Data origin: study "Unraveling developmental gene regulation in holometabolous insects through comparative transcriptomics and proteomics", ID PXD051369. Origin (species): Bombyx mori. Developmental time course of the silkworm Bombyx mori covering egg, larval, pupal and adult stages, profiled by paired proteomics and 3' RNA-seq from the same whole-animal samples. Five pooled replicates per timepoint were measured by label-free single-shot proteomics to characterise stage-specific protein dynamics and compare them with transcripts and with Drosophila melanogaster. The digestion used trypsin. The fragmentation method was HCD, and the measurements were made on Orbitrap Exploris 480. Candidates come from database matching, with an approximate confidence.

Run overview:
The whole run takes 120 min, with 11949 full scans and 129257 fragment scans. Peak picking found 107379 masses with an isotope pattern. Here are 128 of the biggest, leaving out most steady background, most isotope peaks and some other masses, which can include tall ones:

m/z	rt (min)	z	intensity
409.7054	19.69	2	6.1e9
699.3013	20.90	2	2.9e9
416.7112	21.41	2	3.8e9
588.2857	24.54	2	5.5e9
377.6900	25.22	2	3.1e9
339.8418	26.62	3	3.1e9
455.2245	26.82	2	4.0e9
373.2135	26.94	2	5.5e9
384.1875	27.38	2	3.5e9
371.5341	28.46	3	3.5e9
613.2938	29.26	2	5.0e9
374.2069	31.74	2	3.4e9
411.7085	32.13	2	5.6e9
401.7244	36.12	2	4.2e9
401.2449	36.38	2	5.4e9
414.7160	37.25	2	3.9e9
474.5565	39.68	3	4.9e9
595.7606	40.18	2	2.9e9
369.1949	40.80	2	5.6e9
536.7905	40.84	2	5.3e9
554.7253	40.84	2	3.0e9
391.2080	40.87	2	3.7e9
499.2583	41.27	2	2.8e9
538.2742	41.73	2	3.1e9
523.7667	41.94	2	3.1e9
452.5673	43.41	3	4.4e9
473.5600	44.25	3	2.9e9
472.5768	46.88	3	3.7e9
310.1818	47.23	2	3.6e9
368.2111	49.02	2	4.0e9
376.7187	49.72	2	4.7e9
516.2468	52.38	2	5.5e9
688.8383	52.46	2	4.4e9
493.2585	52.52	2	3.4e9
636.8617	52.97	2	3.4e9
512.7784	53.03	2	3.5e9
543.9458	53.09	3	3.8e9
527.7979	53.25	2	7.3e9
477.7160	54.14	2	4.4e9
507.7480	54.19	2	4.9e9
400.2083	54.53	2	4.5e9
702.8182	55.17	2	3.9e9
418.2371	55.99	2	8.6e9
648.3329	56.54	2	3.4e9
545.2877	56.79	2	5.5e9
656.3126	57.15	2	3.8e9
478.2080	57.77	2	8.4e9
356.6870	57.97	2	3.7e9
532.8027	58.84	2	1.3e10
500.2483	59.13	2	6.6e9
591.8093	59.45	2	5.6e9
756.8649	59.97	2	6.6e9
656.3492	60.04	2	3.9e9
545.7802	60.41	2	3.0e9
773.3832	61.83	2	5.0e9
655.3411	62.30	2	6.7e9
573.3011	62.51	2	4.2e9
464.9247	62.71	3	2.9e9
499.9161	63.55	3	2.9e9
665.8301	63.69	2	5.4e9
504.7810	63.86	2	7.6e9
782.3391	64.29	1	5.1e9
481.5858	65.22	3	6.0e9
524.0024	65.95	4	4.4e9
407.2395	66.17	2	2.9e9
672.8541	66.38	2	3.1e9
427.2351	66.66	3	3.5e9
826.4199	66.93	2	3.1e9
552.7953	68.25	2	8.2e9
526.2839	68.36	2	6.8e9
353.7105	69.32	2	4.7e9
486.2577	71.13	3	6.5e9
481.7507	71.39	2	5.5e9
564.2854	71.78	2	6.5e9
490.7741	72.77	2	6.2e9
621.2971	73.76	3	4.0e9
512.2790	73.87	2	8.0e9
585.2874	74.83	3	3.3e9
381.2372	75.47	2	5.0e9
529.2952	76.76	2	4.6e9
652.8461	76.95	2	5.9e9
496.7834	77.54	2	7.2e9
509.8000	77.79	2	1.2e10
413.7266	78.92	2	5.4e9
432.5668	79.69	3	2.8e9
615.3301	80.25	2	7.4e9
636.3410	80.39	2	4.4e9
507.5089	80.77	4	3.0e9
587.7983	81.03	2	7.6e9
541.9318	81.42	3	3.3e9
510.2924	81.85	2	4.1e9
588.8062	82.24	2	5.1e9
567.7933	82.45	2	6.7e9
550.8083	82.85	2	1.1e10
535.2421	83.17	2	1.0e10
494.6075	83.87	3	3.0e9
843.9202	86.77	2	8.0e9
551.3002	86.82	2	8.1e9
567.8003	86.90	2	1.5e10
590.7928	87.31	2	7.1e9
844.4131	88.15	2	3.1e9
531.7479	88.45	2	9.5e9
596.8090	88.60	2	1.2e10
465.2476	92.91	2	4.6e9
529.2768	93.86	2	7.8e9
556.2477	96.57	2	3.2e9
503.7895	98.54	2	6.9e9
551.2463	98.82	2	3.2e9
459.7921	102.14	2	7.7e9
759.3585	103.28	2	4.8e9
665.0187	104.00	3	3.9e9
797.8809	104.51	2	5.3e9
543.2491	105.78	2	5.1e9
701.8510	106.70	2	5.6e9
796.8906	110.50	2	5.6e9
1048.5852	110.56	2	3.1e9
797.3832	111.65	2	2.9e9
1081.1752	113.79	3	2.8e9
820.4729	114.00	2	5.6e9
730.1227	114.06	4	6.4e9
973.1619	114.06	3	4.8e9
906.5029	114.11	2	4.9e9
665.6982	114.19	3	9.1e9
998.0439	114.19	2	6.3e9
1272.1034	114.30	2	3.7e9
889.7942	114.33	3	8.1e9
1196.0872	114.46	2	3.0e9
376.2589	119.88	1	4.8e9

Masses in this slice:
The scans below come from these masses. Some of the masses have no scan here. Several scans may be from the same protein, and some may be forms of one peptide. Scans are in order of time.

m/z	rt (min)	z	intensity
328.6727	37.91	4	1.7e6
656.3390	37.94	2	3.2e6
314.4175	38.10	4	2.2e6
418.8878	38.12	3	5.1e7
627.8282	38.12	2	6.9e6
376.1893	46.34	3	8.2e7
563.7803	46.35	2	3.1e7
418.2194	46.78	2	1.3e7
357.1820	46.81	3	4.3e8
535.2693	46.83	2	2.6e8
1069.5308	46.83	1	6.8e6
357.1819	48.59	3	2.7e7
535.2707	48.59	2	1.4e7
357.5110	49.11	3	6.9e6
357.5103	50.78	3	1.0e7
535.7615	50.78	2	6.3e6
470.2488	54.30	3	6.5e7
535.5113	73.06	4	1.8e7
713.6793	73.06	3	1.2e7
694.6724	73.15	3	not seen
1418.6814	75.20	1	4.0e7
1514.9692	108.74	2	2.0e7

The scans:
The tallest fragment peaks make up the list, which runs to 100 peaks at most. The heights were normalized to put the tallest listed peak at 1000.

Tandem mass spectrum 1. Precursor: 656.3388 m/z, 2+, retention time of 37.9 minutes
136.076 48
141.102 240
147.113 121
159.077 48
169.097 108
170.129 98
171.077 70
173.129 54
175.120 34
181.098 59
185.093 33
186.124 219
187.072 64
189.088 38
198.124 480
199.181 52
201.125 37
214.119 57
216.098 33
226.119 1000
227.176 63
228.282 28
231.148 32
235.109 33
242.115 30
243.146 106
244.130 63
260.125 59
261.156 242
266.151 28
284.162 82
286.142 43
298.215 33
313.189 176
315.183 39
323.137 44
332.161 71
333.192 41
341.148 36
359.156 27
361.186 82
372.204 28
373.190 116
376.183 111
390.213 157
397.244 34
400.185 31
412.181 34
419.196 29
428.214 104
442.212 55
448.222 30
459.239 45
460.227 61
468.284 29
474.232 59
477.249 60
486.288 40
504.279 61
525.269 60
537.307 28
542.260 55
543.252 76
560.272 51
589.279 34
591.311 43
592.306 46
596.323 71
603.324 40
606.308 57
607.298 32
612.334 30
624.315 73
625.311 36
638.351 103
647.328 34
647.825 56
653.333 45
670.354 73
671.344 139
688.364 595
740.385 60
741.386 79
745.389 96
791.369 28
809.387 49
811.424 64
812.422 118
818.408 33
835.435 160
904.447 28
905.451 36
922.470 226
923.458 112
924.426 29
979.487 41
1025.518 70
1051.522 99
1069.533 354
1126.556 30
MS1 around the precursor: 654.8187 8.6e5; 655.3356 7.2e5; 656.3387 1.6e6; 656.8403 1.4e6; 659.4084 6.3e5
Annotation:
  147.113 y1
  261.156 y2
  376.183 y3
  504.279 y4
  591.311 y5
  688.364 y6
  835.435 y7
  922.470 y8
  1069.533 y9
  243.146 b2
  390.213 b3
  477.249 b4
  624.315 b5
  361.186 b6++
  1051.522 b9
  244.130 y2-NH3
  359.156 y3-NH3
  670.354 y6-H2O
  671.344 y6-NH3
  818.408 y7-NH3
  904.447 y8-H2O
  226.119 b2-NH3
  372.204 b3-H2O
  373.190 b3-NH3
  459.239 b4-H2O
  606.308 b5-H2O
  791.369 b7-NH3
  596.323 a5
  647.328 parent-H2O++
  647.825 parent-NH3++
  185.093 internal-PS
  235.109 internal-FS
  313.189 internal-PSK
  332.161 internal-SFP
  333.192 internal-K[Carbamidomethyl]F
  419.196 internal-SFPS
  428.214 internal-PSKD
  542.260 internal-PSKDN
Likeliest peptide: GK[Carbamidomethyl]FSFPSKDNK
Estimated confidence: 0.40
Competing matches: [Carbamidomethyl]-GKFSFPSKDNK - 0.30; other - 0.30
Positional isomers that this scan does not fully resolve.

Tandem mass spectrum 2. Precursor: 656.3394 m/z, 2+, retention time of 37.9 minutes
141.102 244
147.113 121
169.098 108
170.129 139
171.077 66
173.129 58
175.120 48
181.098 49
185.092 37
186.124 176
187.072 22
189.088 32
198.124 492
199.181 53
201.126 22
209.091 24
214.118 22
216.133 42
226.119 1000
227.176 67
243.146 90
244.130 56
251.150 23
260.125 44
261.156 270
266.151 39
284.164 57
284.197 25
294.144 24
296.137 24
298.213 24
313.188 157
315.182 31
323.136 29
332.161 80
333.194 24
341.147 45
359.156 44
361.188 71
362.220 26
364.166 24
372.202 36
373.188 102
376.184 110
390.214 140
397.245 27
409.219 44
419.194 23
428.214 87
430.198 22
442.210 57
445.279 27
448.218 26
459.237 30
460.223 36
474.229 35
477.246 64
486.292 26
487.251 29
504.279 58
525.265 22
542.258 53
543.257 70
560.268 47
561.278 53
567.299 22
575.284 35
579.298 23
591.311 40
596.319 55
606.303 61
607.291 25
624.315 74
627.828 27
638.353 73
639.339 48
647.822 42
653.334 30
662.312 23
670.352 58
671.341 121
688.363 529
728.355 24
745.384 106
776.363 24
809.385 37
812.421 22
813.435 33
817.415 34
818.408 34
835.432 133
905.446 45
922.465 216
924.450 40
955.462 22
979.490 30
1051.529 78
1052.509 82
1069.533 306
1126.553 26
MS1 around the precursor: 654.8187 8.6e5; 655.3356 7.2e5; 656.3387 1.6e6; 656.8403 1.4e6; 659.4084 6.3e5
Annotation:
  147.113 y1
  261.156 y2
  376.184 y3
  504.279 y4
  591.311 y5
  688.363 y6
  835.432 y7
  922.465 y8
  1069.533 y9
  627.828 y10++
  243.146 b2
  390.214 b3
  477.246 b4
  624.315 b5
  361.188 b6++
  1051.529 b9
  244.130 y2-NH3
  359.156 y3-NH3
  487.251 y4-NH3
  670.352 y6-H2O
  671.341 y6-NH3
  817.415 y7-H2O
  818.408 y7-NH3
  409.219 y7-H2O++
  905.446 y8-NH3
  1052.509 y9-NH3
  226.119 b2-NH3
  372.202 b3-H2O
  373.188 b3-NH3
  459.237 b4-H2O
  460.223 b4-NH3
  606.303 b5-H2O
  607.291 b5-NH3
  362.220 a3
  596.319 a5
  647.822 parent-NH3++
  185.092 internal-PS
  198.124 internal-SK-H2O
  216.133 internal-SK
  313.188 internal-PSK
  332.161 internal-SFP
  333.194 internal-K[Carbamidomethyl]F
  419.194 internal-SFPS
  428.214 internal-PSKD
  542.258 internal-PSKDN
Likeliest peptide: GK[Carbamidomethyl]FSFPSKDNK
Estimated confidence: 0.55
Competing matches: [Carbamidomethyl]-GKFSFPSKDNK - 0.20; other - 0.25
Positional isomers that this scan does not fully resolve.

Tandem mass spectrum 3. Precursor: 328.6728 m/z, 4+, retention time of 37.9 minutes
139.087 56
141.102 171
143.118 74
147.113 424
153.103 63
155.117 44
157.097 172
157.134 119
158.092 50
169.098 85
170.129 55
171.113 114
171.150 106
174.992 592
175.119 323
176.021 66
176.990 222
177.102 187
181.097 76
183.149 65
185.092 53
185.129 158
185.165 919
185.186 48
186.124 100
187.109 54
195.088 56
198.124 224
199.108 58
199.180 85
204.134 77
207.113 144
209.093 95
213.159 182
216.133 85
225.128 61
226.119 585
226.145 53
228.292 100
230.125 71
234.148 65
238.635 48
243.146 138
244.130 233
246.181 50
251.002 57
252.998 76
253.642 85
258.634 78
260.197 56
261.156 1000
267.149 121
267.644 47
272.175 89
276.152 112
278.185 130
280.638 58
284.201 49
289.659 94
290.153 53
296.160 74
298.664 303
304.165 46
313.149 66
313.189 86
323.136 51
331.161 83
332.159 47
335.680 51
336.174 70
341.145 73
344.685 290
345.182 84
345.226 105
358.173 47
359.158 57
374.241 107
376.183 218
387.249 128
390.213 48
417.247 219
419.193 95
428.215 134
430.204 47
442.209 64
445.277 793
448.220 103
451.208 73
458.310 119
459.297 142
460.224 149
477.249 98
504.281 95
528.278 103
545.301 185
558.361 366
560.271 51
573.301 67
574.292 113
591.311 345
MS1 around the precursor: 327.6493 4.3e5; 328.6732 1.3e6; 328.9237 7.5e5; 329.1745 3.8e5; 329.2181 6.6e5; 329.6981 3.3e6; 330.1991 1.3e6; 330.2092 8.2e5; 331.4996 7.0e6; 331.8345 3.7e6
Annotation:
  147.113 y1
  261.156 y2
  376.183 y3
  504.281 y4
  591.311 y5
  296.160 y5++
  344.685 y6++
  230.125 y6+++
  243.146 b2
  390.213 b3
  477.249 b4
  244.130 y2-NH3
  358.173 y3-H2O
  359.158 y3-NH3
  573.301 y5-H2O
  574.292 y5-NH3
  335.680 y6-H2O++
  336.174 y6-NH3++
  226.119 b2-NH3
  460.224 b4-NH3
  313.149 internal-SKD-H2O
  313.189 internal-PSK
  331.161 internal-SKD
  332.159 internal-SFP
  419.193 internal-SFPS
  428.215 internal-PSKD
Likeliest peptide: GK[Carbamidomethyl]FSFPSKDNK
Estimated confidence: 0.40
Competing matches: [Carbamidomethyl]-GKFSFPSKDNK - 0.30; other - 0.30
Positional isomers that this scan does not fully resolve.

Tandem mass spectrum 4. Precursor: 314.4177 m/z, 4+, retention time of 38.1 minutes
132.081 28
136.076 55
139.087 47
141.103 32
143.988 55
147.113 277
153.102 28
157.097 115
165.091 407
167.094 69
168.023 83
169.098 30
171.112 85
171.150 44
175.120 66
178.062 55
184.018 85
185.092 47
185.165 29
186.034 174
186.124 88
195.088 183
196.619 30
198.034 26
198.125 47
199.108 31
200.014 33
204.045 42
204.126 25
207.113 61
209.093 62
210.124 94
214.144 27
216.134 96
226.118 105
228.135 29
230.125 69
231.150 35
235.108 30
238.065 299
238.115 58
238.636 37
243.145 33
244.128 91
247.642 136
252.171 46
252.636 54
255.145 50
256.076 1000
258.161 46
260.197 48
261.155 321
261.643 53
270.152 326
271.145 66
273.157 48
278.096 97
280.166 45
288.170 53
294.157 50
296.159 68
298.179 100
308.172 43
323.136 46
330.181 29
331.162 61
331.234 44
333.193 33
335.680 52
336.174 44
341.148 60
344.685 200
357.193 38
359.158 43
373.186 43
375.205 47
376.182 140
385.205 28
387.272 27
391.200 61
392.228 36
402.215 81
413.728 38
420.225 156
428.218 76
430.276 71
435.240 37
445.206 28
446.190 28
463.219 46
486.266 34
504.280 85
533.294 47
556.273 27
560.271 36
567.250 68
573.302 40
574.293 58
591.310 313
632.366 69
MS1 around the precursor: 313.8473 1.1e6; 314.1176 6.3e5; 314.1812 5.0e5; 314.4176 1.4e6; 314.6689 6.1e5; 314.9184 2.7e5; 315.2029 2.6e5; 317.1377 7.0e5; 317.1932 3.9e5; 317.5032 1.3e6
Annotation:
  147.113 y1
  261.155 y2
  376.182 y3
  504.280 y4
  591.310 y5
  296.159 y5++
  344.685 y6++
  230.125 y6+++
  186.124 b2
  333.193 b3
  420.225 b4
  243.145 y2-H2O
  244.128 y2-NH3
  359.158 y3-NH3
  486.266 y4-H2O
  573.302 y5-H2O
  335.680 y6-H2O++
  336.174 y6-NH3++
  169.098 b2-NH3
  402.215 b4-H2O
  392.228 a4
  331.162 internal-SKD
  445.206 internal-SKDN
Likeliest peptide: GKFSFPSKDNK
Estimated confidence: 0.99
Probable co-eluting peptide: LGHVSDALK (3+), giving b2 171.112, y2 260.197, b3 308.172, y3 331.234, y5 533.294, y6 632.366

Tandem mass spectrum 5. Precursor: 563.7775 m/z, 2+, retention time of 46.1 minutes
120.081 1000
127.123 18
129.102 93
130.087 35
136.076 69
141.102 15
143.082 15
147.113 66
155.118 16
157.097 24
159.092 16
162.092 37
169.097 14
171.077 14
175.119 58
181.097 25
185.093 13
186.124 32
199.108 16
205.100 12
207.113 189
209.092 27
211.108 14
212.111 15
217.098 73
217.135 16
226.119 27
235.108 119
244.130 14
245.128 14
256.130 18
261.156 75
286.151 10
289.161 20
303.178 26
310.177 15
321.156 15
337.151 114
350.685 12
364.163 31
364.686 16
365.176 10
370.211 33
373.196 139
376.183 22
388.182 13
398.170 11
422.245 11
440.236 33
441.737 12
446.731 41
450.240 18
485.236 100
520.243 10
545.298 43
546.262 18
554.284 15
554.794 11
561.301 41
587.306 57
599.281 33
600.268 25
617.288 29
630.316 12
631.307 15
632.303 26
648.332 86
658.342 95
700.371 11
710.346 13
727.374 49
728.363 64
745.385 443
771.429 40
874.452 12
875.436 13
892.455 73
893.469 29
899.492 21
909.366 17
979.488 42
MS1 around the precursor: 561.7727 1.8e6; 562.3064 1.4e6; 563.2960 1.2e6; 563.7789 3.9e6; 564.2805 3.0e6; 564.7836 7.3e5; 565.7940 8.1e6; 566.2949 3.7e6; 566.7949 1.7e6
Against scan 4, the neutral mass is about 128.10 Da lighter. Recurring here: that scan's y1, y2 and y3.
Annotation:
  147.113 y1
  261.156 y2
  376.183 y3
  561.301 y4
  648.332 y5
  745.385 y6
  373.196 y6++
  892.455 y7
  446.731 y7++
  979.488 y8
  235.108 b2
  129.102 y1-H2O
  130.087 y1-NH3
  244.130 y2-NH3
  630.316 y5-H2O
  631.307 y5-NH3
  727.374 y6-H2O
  728.363 y6-NH3
  364.686 y6-NH3++
  874.452 y7-H2O
  217.098 b2-H2O
  364.163 b3-H2O
  207.113 a2
  157.097 internal-PS-CO
  185.093 internal-PS
  217.135 internal-FP-CO
  245.128 internal-FP
  370.211 internal-PSK[Carbamidomethyl]
  388.182 internal-SK[Carbamidomethyl]D
  485.236 internal-PSK[Carbamidomethyl]D
  599.281 internal-PSK[Carbamidomethyl]DN
  120.081 imm. F
Likeliest peptide: FSFPSK[Carbamidomethyl]DNK
Estimated confidence: 0.75
Competing matches: other - 0.25

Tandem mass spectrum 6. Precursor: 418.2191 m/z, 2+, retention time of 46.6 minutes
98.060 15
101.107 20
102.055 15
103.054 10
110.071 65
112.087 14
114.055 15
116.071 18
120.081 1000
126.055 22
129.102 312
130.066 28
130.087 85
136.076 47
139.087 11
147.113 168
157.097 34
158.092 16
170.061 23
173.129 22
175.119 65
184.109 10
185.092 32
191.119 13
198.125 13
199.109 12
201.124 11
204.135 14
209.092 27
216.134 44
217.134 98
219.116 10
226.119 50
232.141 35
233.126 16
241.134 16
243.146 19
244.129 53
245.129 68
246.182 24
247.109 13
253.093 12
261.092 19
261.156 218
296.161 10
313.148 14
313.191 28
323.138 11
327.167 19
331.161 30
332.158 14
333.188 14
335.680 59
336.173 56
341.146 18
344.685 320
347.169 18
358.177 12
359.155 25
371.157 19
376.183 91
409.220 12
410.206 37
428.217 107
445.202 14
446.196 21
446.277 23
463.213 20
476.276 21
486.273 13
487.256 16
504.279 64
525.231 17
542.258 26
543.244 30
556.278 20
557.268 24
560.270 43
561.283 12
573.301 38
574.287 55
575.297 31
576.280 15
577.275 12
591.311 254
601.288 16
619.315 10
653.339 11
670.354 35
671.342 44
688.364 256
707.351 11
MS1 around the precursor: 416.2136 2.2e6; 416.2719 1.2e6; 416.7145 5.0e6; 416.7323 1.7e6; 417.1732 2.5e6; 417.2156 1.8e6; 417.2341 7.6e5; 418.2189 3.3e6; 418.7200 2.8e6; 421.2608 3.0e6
Relative to scan 4, this peptide measures about 419.22 Da lighter. Shared peaks include scan 4's y1, y2, y3, y4, y5, y5++ and y6++.
Annotation:
  147.113 y1
  261.156 y2
  376.183 y3
  504.279 y4
  591.311 y5
  296.161 y5++
  688.364 y6
  344.685 y6++
  245.129 b2
  332.158 b3
  129.102 y1-H2O
  130.087 y1-NH3
  243.146 y2-H2O
  244.129 y2-NH3
  358.177 y3-H2O
  359.155 y3-NH3
  486.273 y4-H2O
  487.256 y4-NH3
  573.301 y5-H2O
  574.287 y5-NH3
  670.354 y6-H2O
  671.342 y6-NH3
  335.680 y6-H2O++
  336.173 y6-NH3++
  557.268 b5-H2O
  217.134 a2
  157.097 internal-PS-CO
  185.092 internal-PS
  198.125 internal-SK-H2O
  216.134 internal-SK
  313.148 internal-SKD-H2O
  331.161 internal-SKD
  428.217 internal-PSKD
  445.202 internal-SKDN
  542.258 internal-PSKDN
  101.107 imm. K
  120.081 imm. F
Likeliest peptide: FPSKDNK
Estimated confidence: 0.99

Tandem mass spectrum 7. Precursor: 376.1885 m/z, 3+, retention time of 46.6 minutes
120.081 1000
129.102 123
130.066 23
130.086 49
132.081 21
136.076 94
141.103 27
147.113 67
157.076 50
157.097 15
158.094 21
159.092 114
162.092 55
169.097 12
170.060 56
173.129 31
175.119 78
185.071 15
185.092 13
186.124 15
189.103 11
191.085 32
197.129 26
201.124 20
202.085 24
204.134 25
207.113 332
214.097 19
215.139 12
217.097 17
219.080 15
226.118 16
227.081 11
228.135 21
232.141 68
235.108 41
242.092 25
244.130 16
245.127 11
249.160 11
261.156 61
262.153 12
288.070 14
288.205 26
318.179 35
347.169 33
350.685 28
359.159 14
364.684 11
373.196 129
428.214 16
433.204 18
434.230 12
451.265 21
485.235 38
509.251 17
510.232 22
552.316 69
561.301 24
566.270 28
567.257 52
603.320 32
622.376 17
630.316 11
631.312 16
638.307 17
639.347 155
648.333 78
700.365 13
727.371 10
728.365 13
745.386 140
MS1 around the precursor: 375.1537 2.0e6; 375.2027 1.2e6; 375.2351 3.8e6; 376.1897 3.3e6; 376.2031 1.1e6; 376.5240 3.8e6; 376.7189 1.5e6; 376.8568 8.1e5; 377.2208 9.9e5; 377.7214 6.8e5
Annotation:
  147.113 y1
  261.156 y2
  561.301 y4
  648.333 y5
  745.386 y6
  373.196 y6++
  235.108 b2
  129.102 y1-H2O
  130.086 y1-NH3
  244.130 y2-NH3
  359.159 y3-NH3
  630.316 y5-H2O
  631.312 y5-NH3
  727.371 y6-H2O
  728.365 y6-NH3
  364.684 y6-NH3++
  217.097 b2-H2O
  207.113 a2
  157.097 internal-PS-CO
  185.092 internal-PS
  245.127 internal-FP
  485.235 internal-PSK[Carbamidomethyl]D
  120.081 imm. F
Likeliest peptide: FSFPSK[Carbamidomethyl]DNK
Estimated confidence: 0.60
Competing matches: FSFPSKD[Carbamidomethyl]NK - 0.15; other - 0.25
Positional isomers that this scan does not fully resolve.

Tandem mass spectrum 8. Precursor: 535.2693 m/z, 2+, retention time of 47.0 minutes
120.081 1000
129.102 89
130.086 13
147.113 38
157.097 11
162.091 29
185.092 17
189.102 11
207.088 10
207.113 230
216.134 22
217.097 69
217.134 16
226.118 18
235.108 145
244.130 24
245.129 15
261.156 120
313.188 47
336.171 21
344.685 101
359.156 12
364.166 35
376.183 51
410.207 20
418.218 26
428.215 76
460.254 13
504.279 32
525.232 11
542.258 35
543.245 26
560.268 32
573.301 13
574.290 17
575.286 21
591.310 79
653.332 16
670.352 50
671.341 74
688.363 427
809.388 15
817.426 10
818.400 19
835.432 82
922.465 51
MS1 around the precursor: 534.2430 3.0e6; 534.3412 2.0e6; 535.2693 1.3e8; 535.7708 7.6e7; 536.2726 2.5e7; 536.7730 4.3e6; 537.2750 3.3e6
Against scan 4, this peptide measures about 185.12 Da lighter. Shared peaks include that scan's y1, y2, y3, y4, y5 and y6++. Moved by the same mass: that scan's b4 to 235.108 (b2 here).
Annotation:
  147.113 y1
  261.156 y2
  376.183 y3
  504.279 y4
  591.310 y5
  688.363 y6
  344.685 y6++
  835.432 y7
  418.218 y7++
  922.465 y8
  235.108 b2
  809.388 b7
  129.102 y1-H2O
  130.086 y1-NH3
  244.130 y2-NH3
  359.156 y3-NH3
  573.301 y5-H2O
  670.352 y6-H2O
  671.341 y6-NH3
  336.171 y6-NH3++
  817.426 y7-H2O
  818.400 y7-NH3
  217.097 b2-H2O
  364.166 b3-H2O
  207.113 a2
  157.097 internal-PS-CO
  185.092 internal-PS
  216.134 internal-SK
  217.134 internal-FP-CO
  245.129 internal-FP
  313.188 internal-PSK
  428.215 internal-PSKD
  460.254 internal-FPSK
  542.258 internal-PSKDN
  120.081 imm. F
Likeliest peptide: FSFPSKDNK
Estimated confidence: 0.99

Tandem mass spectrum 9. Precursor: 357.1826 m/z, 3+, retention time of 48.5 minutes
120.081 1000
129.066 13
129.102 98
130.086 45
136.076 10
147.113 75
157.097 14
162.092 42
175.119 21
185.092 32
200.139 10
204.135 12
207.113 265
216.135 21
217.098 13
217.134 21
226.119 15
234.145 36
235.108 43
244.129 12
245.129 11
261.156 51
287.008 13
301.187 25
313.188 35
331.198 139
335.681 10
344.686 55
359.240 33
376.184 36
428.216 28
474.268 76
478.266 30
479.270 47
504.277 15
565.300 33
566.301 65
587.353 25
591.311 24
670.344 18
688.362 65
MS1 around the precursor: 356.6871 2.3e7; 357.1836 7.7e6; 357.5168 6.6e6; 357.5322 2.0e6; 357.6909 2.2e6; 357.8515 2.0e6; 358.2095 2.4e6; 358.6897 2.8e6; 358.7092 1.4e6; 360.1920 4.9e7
The same neutral mass as scan 8, in a different charge state, but 2 min later. Shared peaks include that scan's b2, y1, y2, y3, y4, y5, y6 and y6++.
Annotation:
  147.113 y1
  261.156 y2
  376.184 y3
  504.277 y4
  591.311 y5
  688.362 y6
  344.686 y6++
  235.108 b2
  129.102 y1-H2O
  130.086 y1-NH3
  244.129 y2-NH3
  335.681 y6-H2O++
  217.098 b2-H2O
  207.113 a2
  157.097 internal-PS-CO
  185.092 internal-PS
  216.135 internal-SK
  217.134 internal-FP-CO
  245.129 internal-FP
  313.188 internal-PSK
  428.216 internal-PSKD
  120.081 imm. F
Likeliest peptide: FSFPSKDNK
Estimated confidence: 0.99

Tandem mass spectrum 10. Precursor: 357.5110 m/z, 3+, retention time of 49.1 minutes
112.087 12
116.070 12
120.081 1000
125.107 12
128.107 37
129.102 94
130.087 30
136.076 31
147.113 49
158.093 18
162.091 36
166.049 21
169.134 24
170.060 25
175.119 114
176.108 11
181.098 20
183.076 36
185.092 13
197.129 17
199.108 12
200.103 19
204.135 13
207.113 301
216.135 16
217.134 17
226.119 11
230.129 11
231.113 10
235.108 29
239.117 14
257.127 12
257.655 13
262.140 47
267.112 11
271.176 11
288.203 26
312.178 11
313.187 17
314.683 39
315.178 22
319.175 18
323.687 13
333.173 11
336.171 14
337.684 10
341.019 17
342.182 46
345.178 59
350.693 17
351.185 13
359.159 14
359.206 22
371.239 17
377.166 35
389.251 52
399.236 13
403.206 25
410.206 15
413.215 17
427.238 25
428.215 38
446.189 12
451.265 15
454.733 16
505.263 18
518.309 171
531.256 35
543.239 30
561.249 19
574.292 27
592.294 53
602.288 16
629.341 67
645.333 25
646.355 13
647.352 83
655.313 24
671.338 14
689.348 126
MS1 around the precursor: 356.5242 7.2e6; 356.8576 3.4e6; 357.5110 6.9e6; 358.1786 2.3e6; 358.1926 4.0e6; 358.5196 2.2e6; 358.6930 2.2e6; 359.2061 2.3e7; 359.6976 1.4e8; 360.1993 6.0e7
Relative to scan 9, this peptide measures about 0.99 Da heavier. Recurring here: scan 9's b2 and y1. Shifted by that mass: that scan's y2 to 262.140, y3 to 377.166, y4 to 505.263, y5 to 592.294, y6 to 689.348.
Annotation:
  147.113 y1
  262.140 y2
  377.166 y3
  505.263 y4
  592.294 y5
  689.348 y6
  345.178 y6++
  235.108 b2
  129.102 y1-H2O
  130.087 y1-NH3
  359.159 y3-H2O
  671.338 y6-H2O
  336.171 y6-H2O++
  207.113 a2
  185.092 internal-PS
  216.135 internal-SK
  313.187 internal-PSK
  428.215 internal-PSKD
  446.189 internal-SKDN[Deamidated]
  543.239 internal-PSKDN[Deamidated]
  120.081 imm. F
Likeliest peptide: FSFPSKDN[Deamidated]K
Estimated confidence: 0.99

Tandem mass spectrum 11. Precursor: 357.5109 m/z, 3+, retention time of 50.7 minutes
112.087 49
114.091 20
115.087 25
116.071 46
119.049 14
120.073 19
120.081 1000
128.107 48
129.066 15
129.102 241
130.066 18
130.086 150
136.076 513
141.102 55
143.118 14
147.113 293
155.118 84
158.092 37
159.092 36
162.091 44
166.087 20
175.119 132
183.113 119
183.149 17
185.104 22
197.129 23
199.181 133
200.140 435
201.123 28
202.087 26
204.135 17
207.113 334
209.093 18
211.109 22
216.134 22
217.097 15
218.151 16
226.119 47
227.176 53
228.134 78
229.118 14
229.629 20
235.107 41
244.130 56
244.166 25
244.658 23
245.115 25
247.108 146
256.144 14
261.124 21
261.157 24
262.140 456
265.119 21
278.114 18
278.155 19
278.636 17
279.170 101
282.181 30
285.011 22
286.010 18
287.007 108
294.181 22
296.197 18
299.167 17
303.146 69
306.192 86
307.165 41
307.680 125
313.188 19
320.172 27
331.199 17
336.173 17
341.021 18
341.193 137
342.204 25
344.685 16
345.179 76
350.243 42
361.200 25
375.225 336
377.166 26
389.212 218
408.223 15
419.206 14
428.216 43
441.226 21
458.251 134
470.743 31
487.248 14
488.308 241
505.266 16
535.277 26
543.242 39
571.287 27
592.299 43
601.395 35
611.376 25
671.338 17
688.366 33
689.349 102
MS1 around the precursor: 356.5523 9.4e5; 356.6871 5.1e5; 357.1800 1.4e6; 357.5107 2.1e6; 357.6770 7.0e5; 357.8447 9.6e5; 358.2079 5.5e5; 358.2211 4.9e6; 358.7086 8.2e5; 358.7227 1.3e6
Same precursor as scan 10, but 2 min later. Recurring here: that scan's b2, y1, y2, y3, y4, y5, y6 and y6++.
Annotation:
  147.113 y1
  262.140 y2
  377.166 y3
  505.266 y4
  592.299 y5
  689.349 y6
  345.179 y6++
  235.107 b2
  129.102 y1-H2O
  130.086 y1-NH3
  245.115 y2-NH3
  487.248 y4-H2O
  244.130 y4-H2O++
  671.338 y6-H2O
  336.173 y6-H2O++
  217.097 b2-H2O
  207.113 a2
  313.188 internal-PSK
  428.216 internal-PSKD
  543.242 internal-PSKDN[Deamidated]
  120.081 imm. F
Likeliest peptide: FSFPSKDN[Deamidated]K
Estimated confidence: 0.99

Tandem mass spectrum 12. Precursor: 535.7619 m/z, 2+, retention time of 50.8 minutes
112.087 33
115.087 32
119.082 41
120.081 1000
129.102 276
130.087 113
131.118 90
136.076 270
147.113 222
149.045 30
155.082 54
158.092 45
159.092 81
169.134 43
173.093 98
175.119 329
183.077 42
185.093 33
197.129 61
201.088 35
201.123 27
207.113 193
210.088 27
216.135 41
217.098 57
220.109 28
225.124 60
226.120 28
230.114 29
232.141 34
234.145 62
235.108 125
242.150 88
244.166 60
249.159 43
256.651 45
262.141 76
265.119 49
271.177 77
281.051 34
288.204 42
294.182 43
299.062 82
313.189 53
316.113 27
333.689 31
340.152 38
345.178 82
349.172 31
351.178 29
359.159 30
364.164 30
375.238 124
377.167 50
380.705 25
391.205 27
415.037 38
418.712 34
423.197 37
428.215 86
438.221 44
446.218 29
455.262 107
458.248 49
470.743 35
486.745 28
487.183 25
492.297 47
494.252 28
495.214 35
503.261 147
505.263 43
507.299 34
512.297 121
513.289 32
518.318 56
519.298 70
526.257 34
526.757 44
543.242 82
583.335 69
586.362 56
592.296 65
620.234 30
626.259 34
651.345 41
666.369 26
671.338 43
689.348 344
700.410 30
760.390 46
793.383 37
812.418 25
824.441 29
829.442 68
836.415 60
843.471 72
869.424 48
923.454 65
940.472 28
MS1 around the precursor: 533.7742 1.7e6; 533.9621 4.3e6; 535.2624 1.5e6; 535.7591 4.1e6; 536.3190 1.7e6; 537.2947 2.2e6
The same neutral mass as scan 11, in a different charge state and at about the same time. The peaks in common include that scan's b2, y1, y2, y3, y4, y5, y6 and y6++.
Annotation:
  147.113 y1
  262.141 y2
  377.167 y3
  505.263 y4
  592.296 y5
  689.348 y6
  345.178 y6++
  836.415 y7
  418.712 y7++
  923.454 y8
  235.108 b2
  129.102 y1-H2O
  130.087 y1-NH3
  359.159 y3-H2O
  671.338 y6-H2O
  217.098 b2-H2O
  364.164 b3-H2O
  207.113 a2
  526.757 parent-H2O++
  313.189 internal-PSK
  428.215 internal-PSKD
  543.242 internal-PSKDN[Deamidated]
  120.081 imm. F
Likeliest peptide: FSFPSKDN[Deamidated]K
Estimated confidence: 0.99

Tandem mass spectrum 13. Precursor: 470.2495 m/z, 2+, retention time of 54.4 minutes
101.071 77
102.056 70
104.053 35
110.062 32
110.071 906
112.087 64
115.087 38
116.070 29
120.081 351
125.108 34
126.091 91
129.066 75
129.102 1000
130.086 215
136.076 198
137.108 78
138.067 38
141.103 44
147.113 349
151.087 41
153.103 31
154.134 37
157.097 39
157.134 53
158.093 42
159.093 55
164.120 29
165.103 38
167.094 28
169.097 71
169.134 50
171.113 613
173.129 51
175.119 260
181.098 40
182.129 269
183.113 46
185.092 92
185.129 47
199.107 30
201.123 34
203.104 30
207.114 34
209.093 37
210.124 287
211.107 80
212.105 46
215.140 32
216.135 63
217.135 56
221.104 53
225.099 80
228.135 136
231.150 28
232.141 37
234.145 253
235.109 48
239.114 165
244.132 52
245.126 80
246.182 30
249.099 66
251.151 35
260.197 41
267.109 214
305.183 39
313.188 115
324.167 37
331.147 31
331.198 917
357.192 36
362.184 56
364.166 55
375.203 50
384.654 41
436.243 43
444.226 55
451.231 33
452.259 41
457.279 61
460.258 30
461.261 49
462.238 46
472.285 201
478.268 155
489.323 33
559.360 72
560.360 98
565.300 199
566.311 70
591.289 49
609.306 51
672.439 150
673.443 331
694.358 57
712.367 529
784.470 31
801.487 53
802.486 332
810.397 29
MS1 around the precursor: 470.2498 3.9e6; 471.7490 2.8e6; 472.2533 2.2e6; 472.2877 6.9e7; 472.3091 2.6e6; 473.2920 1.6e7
Annotation:
  147.113 y1
  234.145 y2
  331.198 y3
  478.268 y4
  565.300 y5
  712.367 y6
  228.135 b2
  375.203 b3
  462.238 b4
  609.306 b5
  129.102 y1-H2O
  130.086 y1-NH3
  216.135 y2-H2O
  313.188 y3-H2O
  460.258 y4-H2O
  694.358 y6-H2O
  210.124 b2-H2O
  211.107 b2-NH3
  357.192 b3-H2O
  444.226 b4-H2O
  591.289 b5-H2O
  120.081 imm. F
Likeliest peptide: [Acetyl]-GKFSFPSK
Estimated confidence: 0.85
Competing matches: other - 0.15

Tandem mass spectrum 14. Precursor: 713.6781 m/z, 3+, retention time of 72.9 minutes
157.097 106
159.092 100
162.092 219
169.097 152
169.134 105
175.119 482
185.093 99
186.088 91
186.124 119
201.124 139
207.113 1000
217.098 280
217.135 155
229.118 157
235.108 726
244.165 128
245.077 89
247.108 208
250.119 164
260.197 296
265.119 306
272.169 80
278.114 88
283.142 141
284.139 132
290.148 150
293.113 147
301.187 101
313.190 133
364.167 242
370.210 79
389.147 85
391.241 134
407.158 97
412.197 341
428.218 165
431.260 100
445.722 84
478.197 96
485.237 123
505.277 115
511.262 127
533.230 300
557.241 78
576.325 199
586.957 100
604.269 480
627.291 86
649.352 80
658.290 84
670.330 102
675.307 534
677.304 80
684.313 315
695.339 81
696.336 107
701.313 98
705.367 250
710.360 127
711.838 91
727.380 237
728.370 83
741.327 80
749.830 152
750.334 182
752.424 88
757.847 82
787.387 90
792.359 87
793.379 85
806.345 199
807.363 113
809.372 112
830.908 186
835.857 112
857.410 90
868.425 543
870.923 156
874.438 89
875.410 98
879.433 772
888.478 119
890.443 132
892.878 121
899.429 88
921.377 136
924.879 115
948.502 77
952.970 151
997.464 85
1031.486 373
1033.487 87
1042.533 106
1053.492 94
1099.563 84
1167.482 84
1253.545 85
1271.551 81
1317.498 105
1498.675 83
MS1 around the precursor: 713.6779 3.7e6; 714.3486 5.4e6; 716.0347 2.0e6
Compared with scan 8, the neutral mass is about 1069.49 Da heavier. The peaks in common include that scan's b2 and b7. Moved by the same mass, divided by the ion's charge: that scan's y6++ to 879.433 (y14++ here), y7++ to 952.970 (y15++ here).
Annotation:
  260.197 y2
  391.241 y3
  505.277 y4
  576.325 y5
  705.367 y6
  868.425 y7
  1031.486 y8
  787.387 y12++
  830.908 y13++
  879.433 y14++
  952.970 y15++
  235.108 b2
  809.372 b7
  870.923 y14-NH3++
  217.098 b2-H2O
  364.167 b3-H2O
  792.359 b7-NH3
  627.291 b10-H2O++
  207.113 a2
  313.190 internal-PSK
  428.218 internal-PSKD
  478.197 internal-YEAN
  727.380 internal-PSKDNK[Carbamidomethyl]
Likeliest peptide: FSFPSKDNK[Carbamidomethyl]YYEANMIK
Estimated confidence: 0.60
Competing matches: FSFPSK[Carbamidomethyl]DNKYYEANMIK - 0.10; other - 0.30
Positional isomers that this scan does not fully resolve.

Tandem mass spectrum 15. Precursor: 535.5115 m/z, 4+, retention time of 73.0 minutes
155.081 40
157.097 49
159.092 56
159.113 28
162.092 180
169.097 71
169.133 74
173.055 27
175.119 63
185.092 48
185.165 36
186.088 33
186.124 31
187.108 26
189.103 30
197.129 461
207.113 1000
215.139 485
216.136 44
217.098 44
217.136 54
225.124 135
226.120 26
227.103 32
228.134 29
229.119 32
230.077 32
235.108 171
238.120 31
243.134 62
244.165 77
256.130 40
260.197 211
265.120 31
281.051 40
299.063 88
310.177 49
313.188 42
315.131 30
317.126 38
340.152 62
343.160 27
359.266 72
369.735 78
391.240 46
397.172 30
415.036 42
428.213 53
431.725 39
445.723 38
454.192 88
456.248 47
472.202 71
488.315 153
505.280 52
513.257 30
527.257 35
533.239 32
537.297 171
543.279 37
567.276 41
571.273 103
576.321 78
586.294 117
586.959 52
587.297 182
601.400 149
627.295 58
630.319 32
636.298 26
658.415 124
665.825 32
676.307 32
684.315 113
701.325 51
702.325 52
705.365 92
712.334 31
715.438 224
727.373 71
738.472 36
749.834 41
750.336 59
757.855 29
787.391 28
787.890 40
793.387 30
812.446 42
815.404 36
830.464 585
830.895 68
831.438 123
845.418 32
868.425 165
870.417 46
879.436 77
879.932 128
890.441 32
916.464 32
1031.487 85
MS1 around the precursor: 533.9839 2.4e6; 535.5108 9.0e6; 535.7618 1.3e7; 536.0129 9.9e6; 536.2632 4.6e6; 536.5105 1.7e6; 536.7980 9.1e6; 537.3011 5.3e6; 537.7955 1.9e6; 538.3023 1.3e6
Annotation:
  260.197 y2
  391.240 y3
  505.280 y4
  576.321 y5
  705.365 y6
  868.425 y7
  1031.487 y8
  665.825 y10++
  787.391 y12++
  830.895 y13++
  879.436 y14++
  235.108 b2
  636.298 b10++
  870.417 y14-H2O++
  217.098 b2-H2O
  627.295 b10-H2O++
  207.113 a2
  313.188 internal-PSK
  315.131 internal-EAN
  317.126 internal-ANM
  428.213 internal-PSKD
  727.373 internal-PSKDNK[Carbamidomethyl]
  787.890 y12++ isotope
  879.932 y14++ isotope
Likeliest peptide: FSFPSKDNK[Carbamidomethyl]YYEANMIK
Estimated confidence: 0.60
Competing matches: FSFPSK[Carbamidomethyl]DNKYYEANMIK - 0.10; other - 0.30
Positional isomers that this scan does not fully resolve.

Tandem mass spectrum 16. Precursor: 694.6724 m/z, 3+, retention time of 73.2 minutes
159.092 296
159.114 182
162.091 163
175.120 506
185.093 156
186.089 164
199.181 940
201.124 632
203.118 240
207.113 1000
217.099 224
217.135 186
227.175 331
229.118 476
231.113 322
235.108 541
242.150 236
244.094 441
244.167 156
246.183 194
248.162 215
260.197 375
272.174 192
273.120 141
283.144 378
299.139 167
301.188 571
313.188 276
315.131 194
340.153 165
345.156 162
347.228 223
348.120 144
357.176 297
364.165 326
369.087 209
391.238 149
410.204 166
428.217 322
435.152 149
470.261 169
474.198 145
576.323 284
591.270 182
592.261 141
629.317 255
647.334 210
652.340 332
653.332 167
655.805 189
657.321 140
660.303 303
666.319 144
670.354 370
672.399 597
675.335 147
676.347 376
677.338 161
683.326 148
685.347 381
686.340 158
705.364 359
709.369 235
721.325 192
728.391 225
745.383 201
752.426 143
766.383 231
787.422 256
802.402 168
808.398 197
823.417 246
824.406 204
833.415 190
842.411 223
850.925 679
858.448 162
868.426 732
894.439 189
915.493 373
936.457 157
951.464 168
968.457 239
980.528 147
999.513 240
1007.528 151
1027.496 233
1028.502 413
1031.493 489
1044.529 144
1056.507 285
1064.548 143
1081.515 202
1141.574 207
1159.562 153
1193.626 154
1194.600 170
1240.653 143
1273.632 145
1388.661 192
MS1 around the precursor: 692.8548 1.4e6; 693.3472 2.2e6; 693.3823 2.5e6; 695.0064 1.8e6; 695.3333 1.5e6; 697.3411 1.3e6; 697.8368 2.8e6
Compared with scan 9, this peptide measures about 1012.47 Da heavier. Shared peaks include that scan's b2. Moved by the same mass, divided by the ion's charge: that scan's y2 to 1273.632 (y10 here), y3 to 1388.661 (y11 here), y6++ to 850.925 (y14++ here).
Annotation:
  260.197 y2
  391.238 y3
  576.323 y5
  705.364 y6
  868.426 y7
  1031.493 y8
  1273.632 y10
  1388.661 y11
  802.402 y13++
  850.925 y14++
  235.108 b2
  968.457 b16++
  1141.574 y9-H2O
  842.411 y14-NH3++
  217.099 b2-H2O
  364.165 b3-H2O
  676.347 b6-H2O
  677.338 b6-NH3
  207.113 a2
  313.188 internal-PSK
  315.131 internal-EAN
  428.217 internal-PSKD
  670.354 internal-PSKDNK
Likeliest peptide: FSFPSKDNKYYEANMIK
Estimated confidence: 0.99

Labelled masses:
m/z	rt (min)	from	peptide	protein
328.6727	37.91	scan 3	GK[Carbamidomethyl]FSFPSKDNK (only a guess)	VG, if the peptide is right
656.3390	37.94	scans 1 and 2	GK[Carbamidomethyl]FSFPSKDNK (uncertain)	VG, if the peptide is right
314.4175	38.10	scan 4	GKFSFPSKDNK	VG
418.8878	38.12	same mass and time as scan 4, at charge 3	GKFSFPSKDNK	VG
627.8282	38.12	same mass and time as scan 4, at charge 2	GKFSFPSKDNK	VG
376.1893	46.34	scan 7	FSFPSK[Carbamidomethyl]DNK (uncertain)	VG, if the peptide is right
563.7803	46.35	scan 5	FSFPSK[Carbamidomethyl]DNK (uncertain)	VG, if the peptide is right
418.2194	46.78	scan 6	FPSKDNK	VG
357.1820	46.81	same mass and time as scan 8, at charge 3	FSFPSKDNK	VG
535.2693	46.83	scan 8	FSFPSKDNK	VG
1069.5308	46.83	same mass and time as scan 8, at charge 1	FSFPSKDNK	VG
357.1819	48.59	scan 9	FSFPSKDNK	VG
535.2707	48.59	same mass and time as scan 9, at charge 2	FSFPSKDNK	VG
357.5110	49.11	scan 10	FSFPSKDN[Deamidated]K	VG
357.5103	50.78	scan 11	FSFPSKDN[Deamidated]K	VG
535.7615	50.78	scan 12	FSFPSKDN[Deamidated]K	VG
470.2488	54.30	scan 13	[Acetyl]-GKFSFPSK	VG
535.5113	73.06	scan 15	FSFPSKDNK[Carbamidomethyl]YYEANMIK (uncertain)	VG, if the peptide is right
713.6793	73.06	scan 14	FSFPSKDNK[Carbamidomethyl]YYEANMIK (uncertain)	VG, if the peptide is right
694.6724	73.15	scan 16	FSFPSKDNKYYEANMIK	VG
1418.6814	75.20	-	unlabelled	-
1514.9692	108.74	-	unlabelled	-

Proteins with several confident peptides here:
- Scans 4, 6, 8, 9, 10, 11, 12, 13 and 16: 5 peptides of Vitellogenin (VG, Q27309). These scans cover residues 961-979 of its 1782 residues. Scans 1, 2, 3, 5, 7, 14 and 15 may belong here too.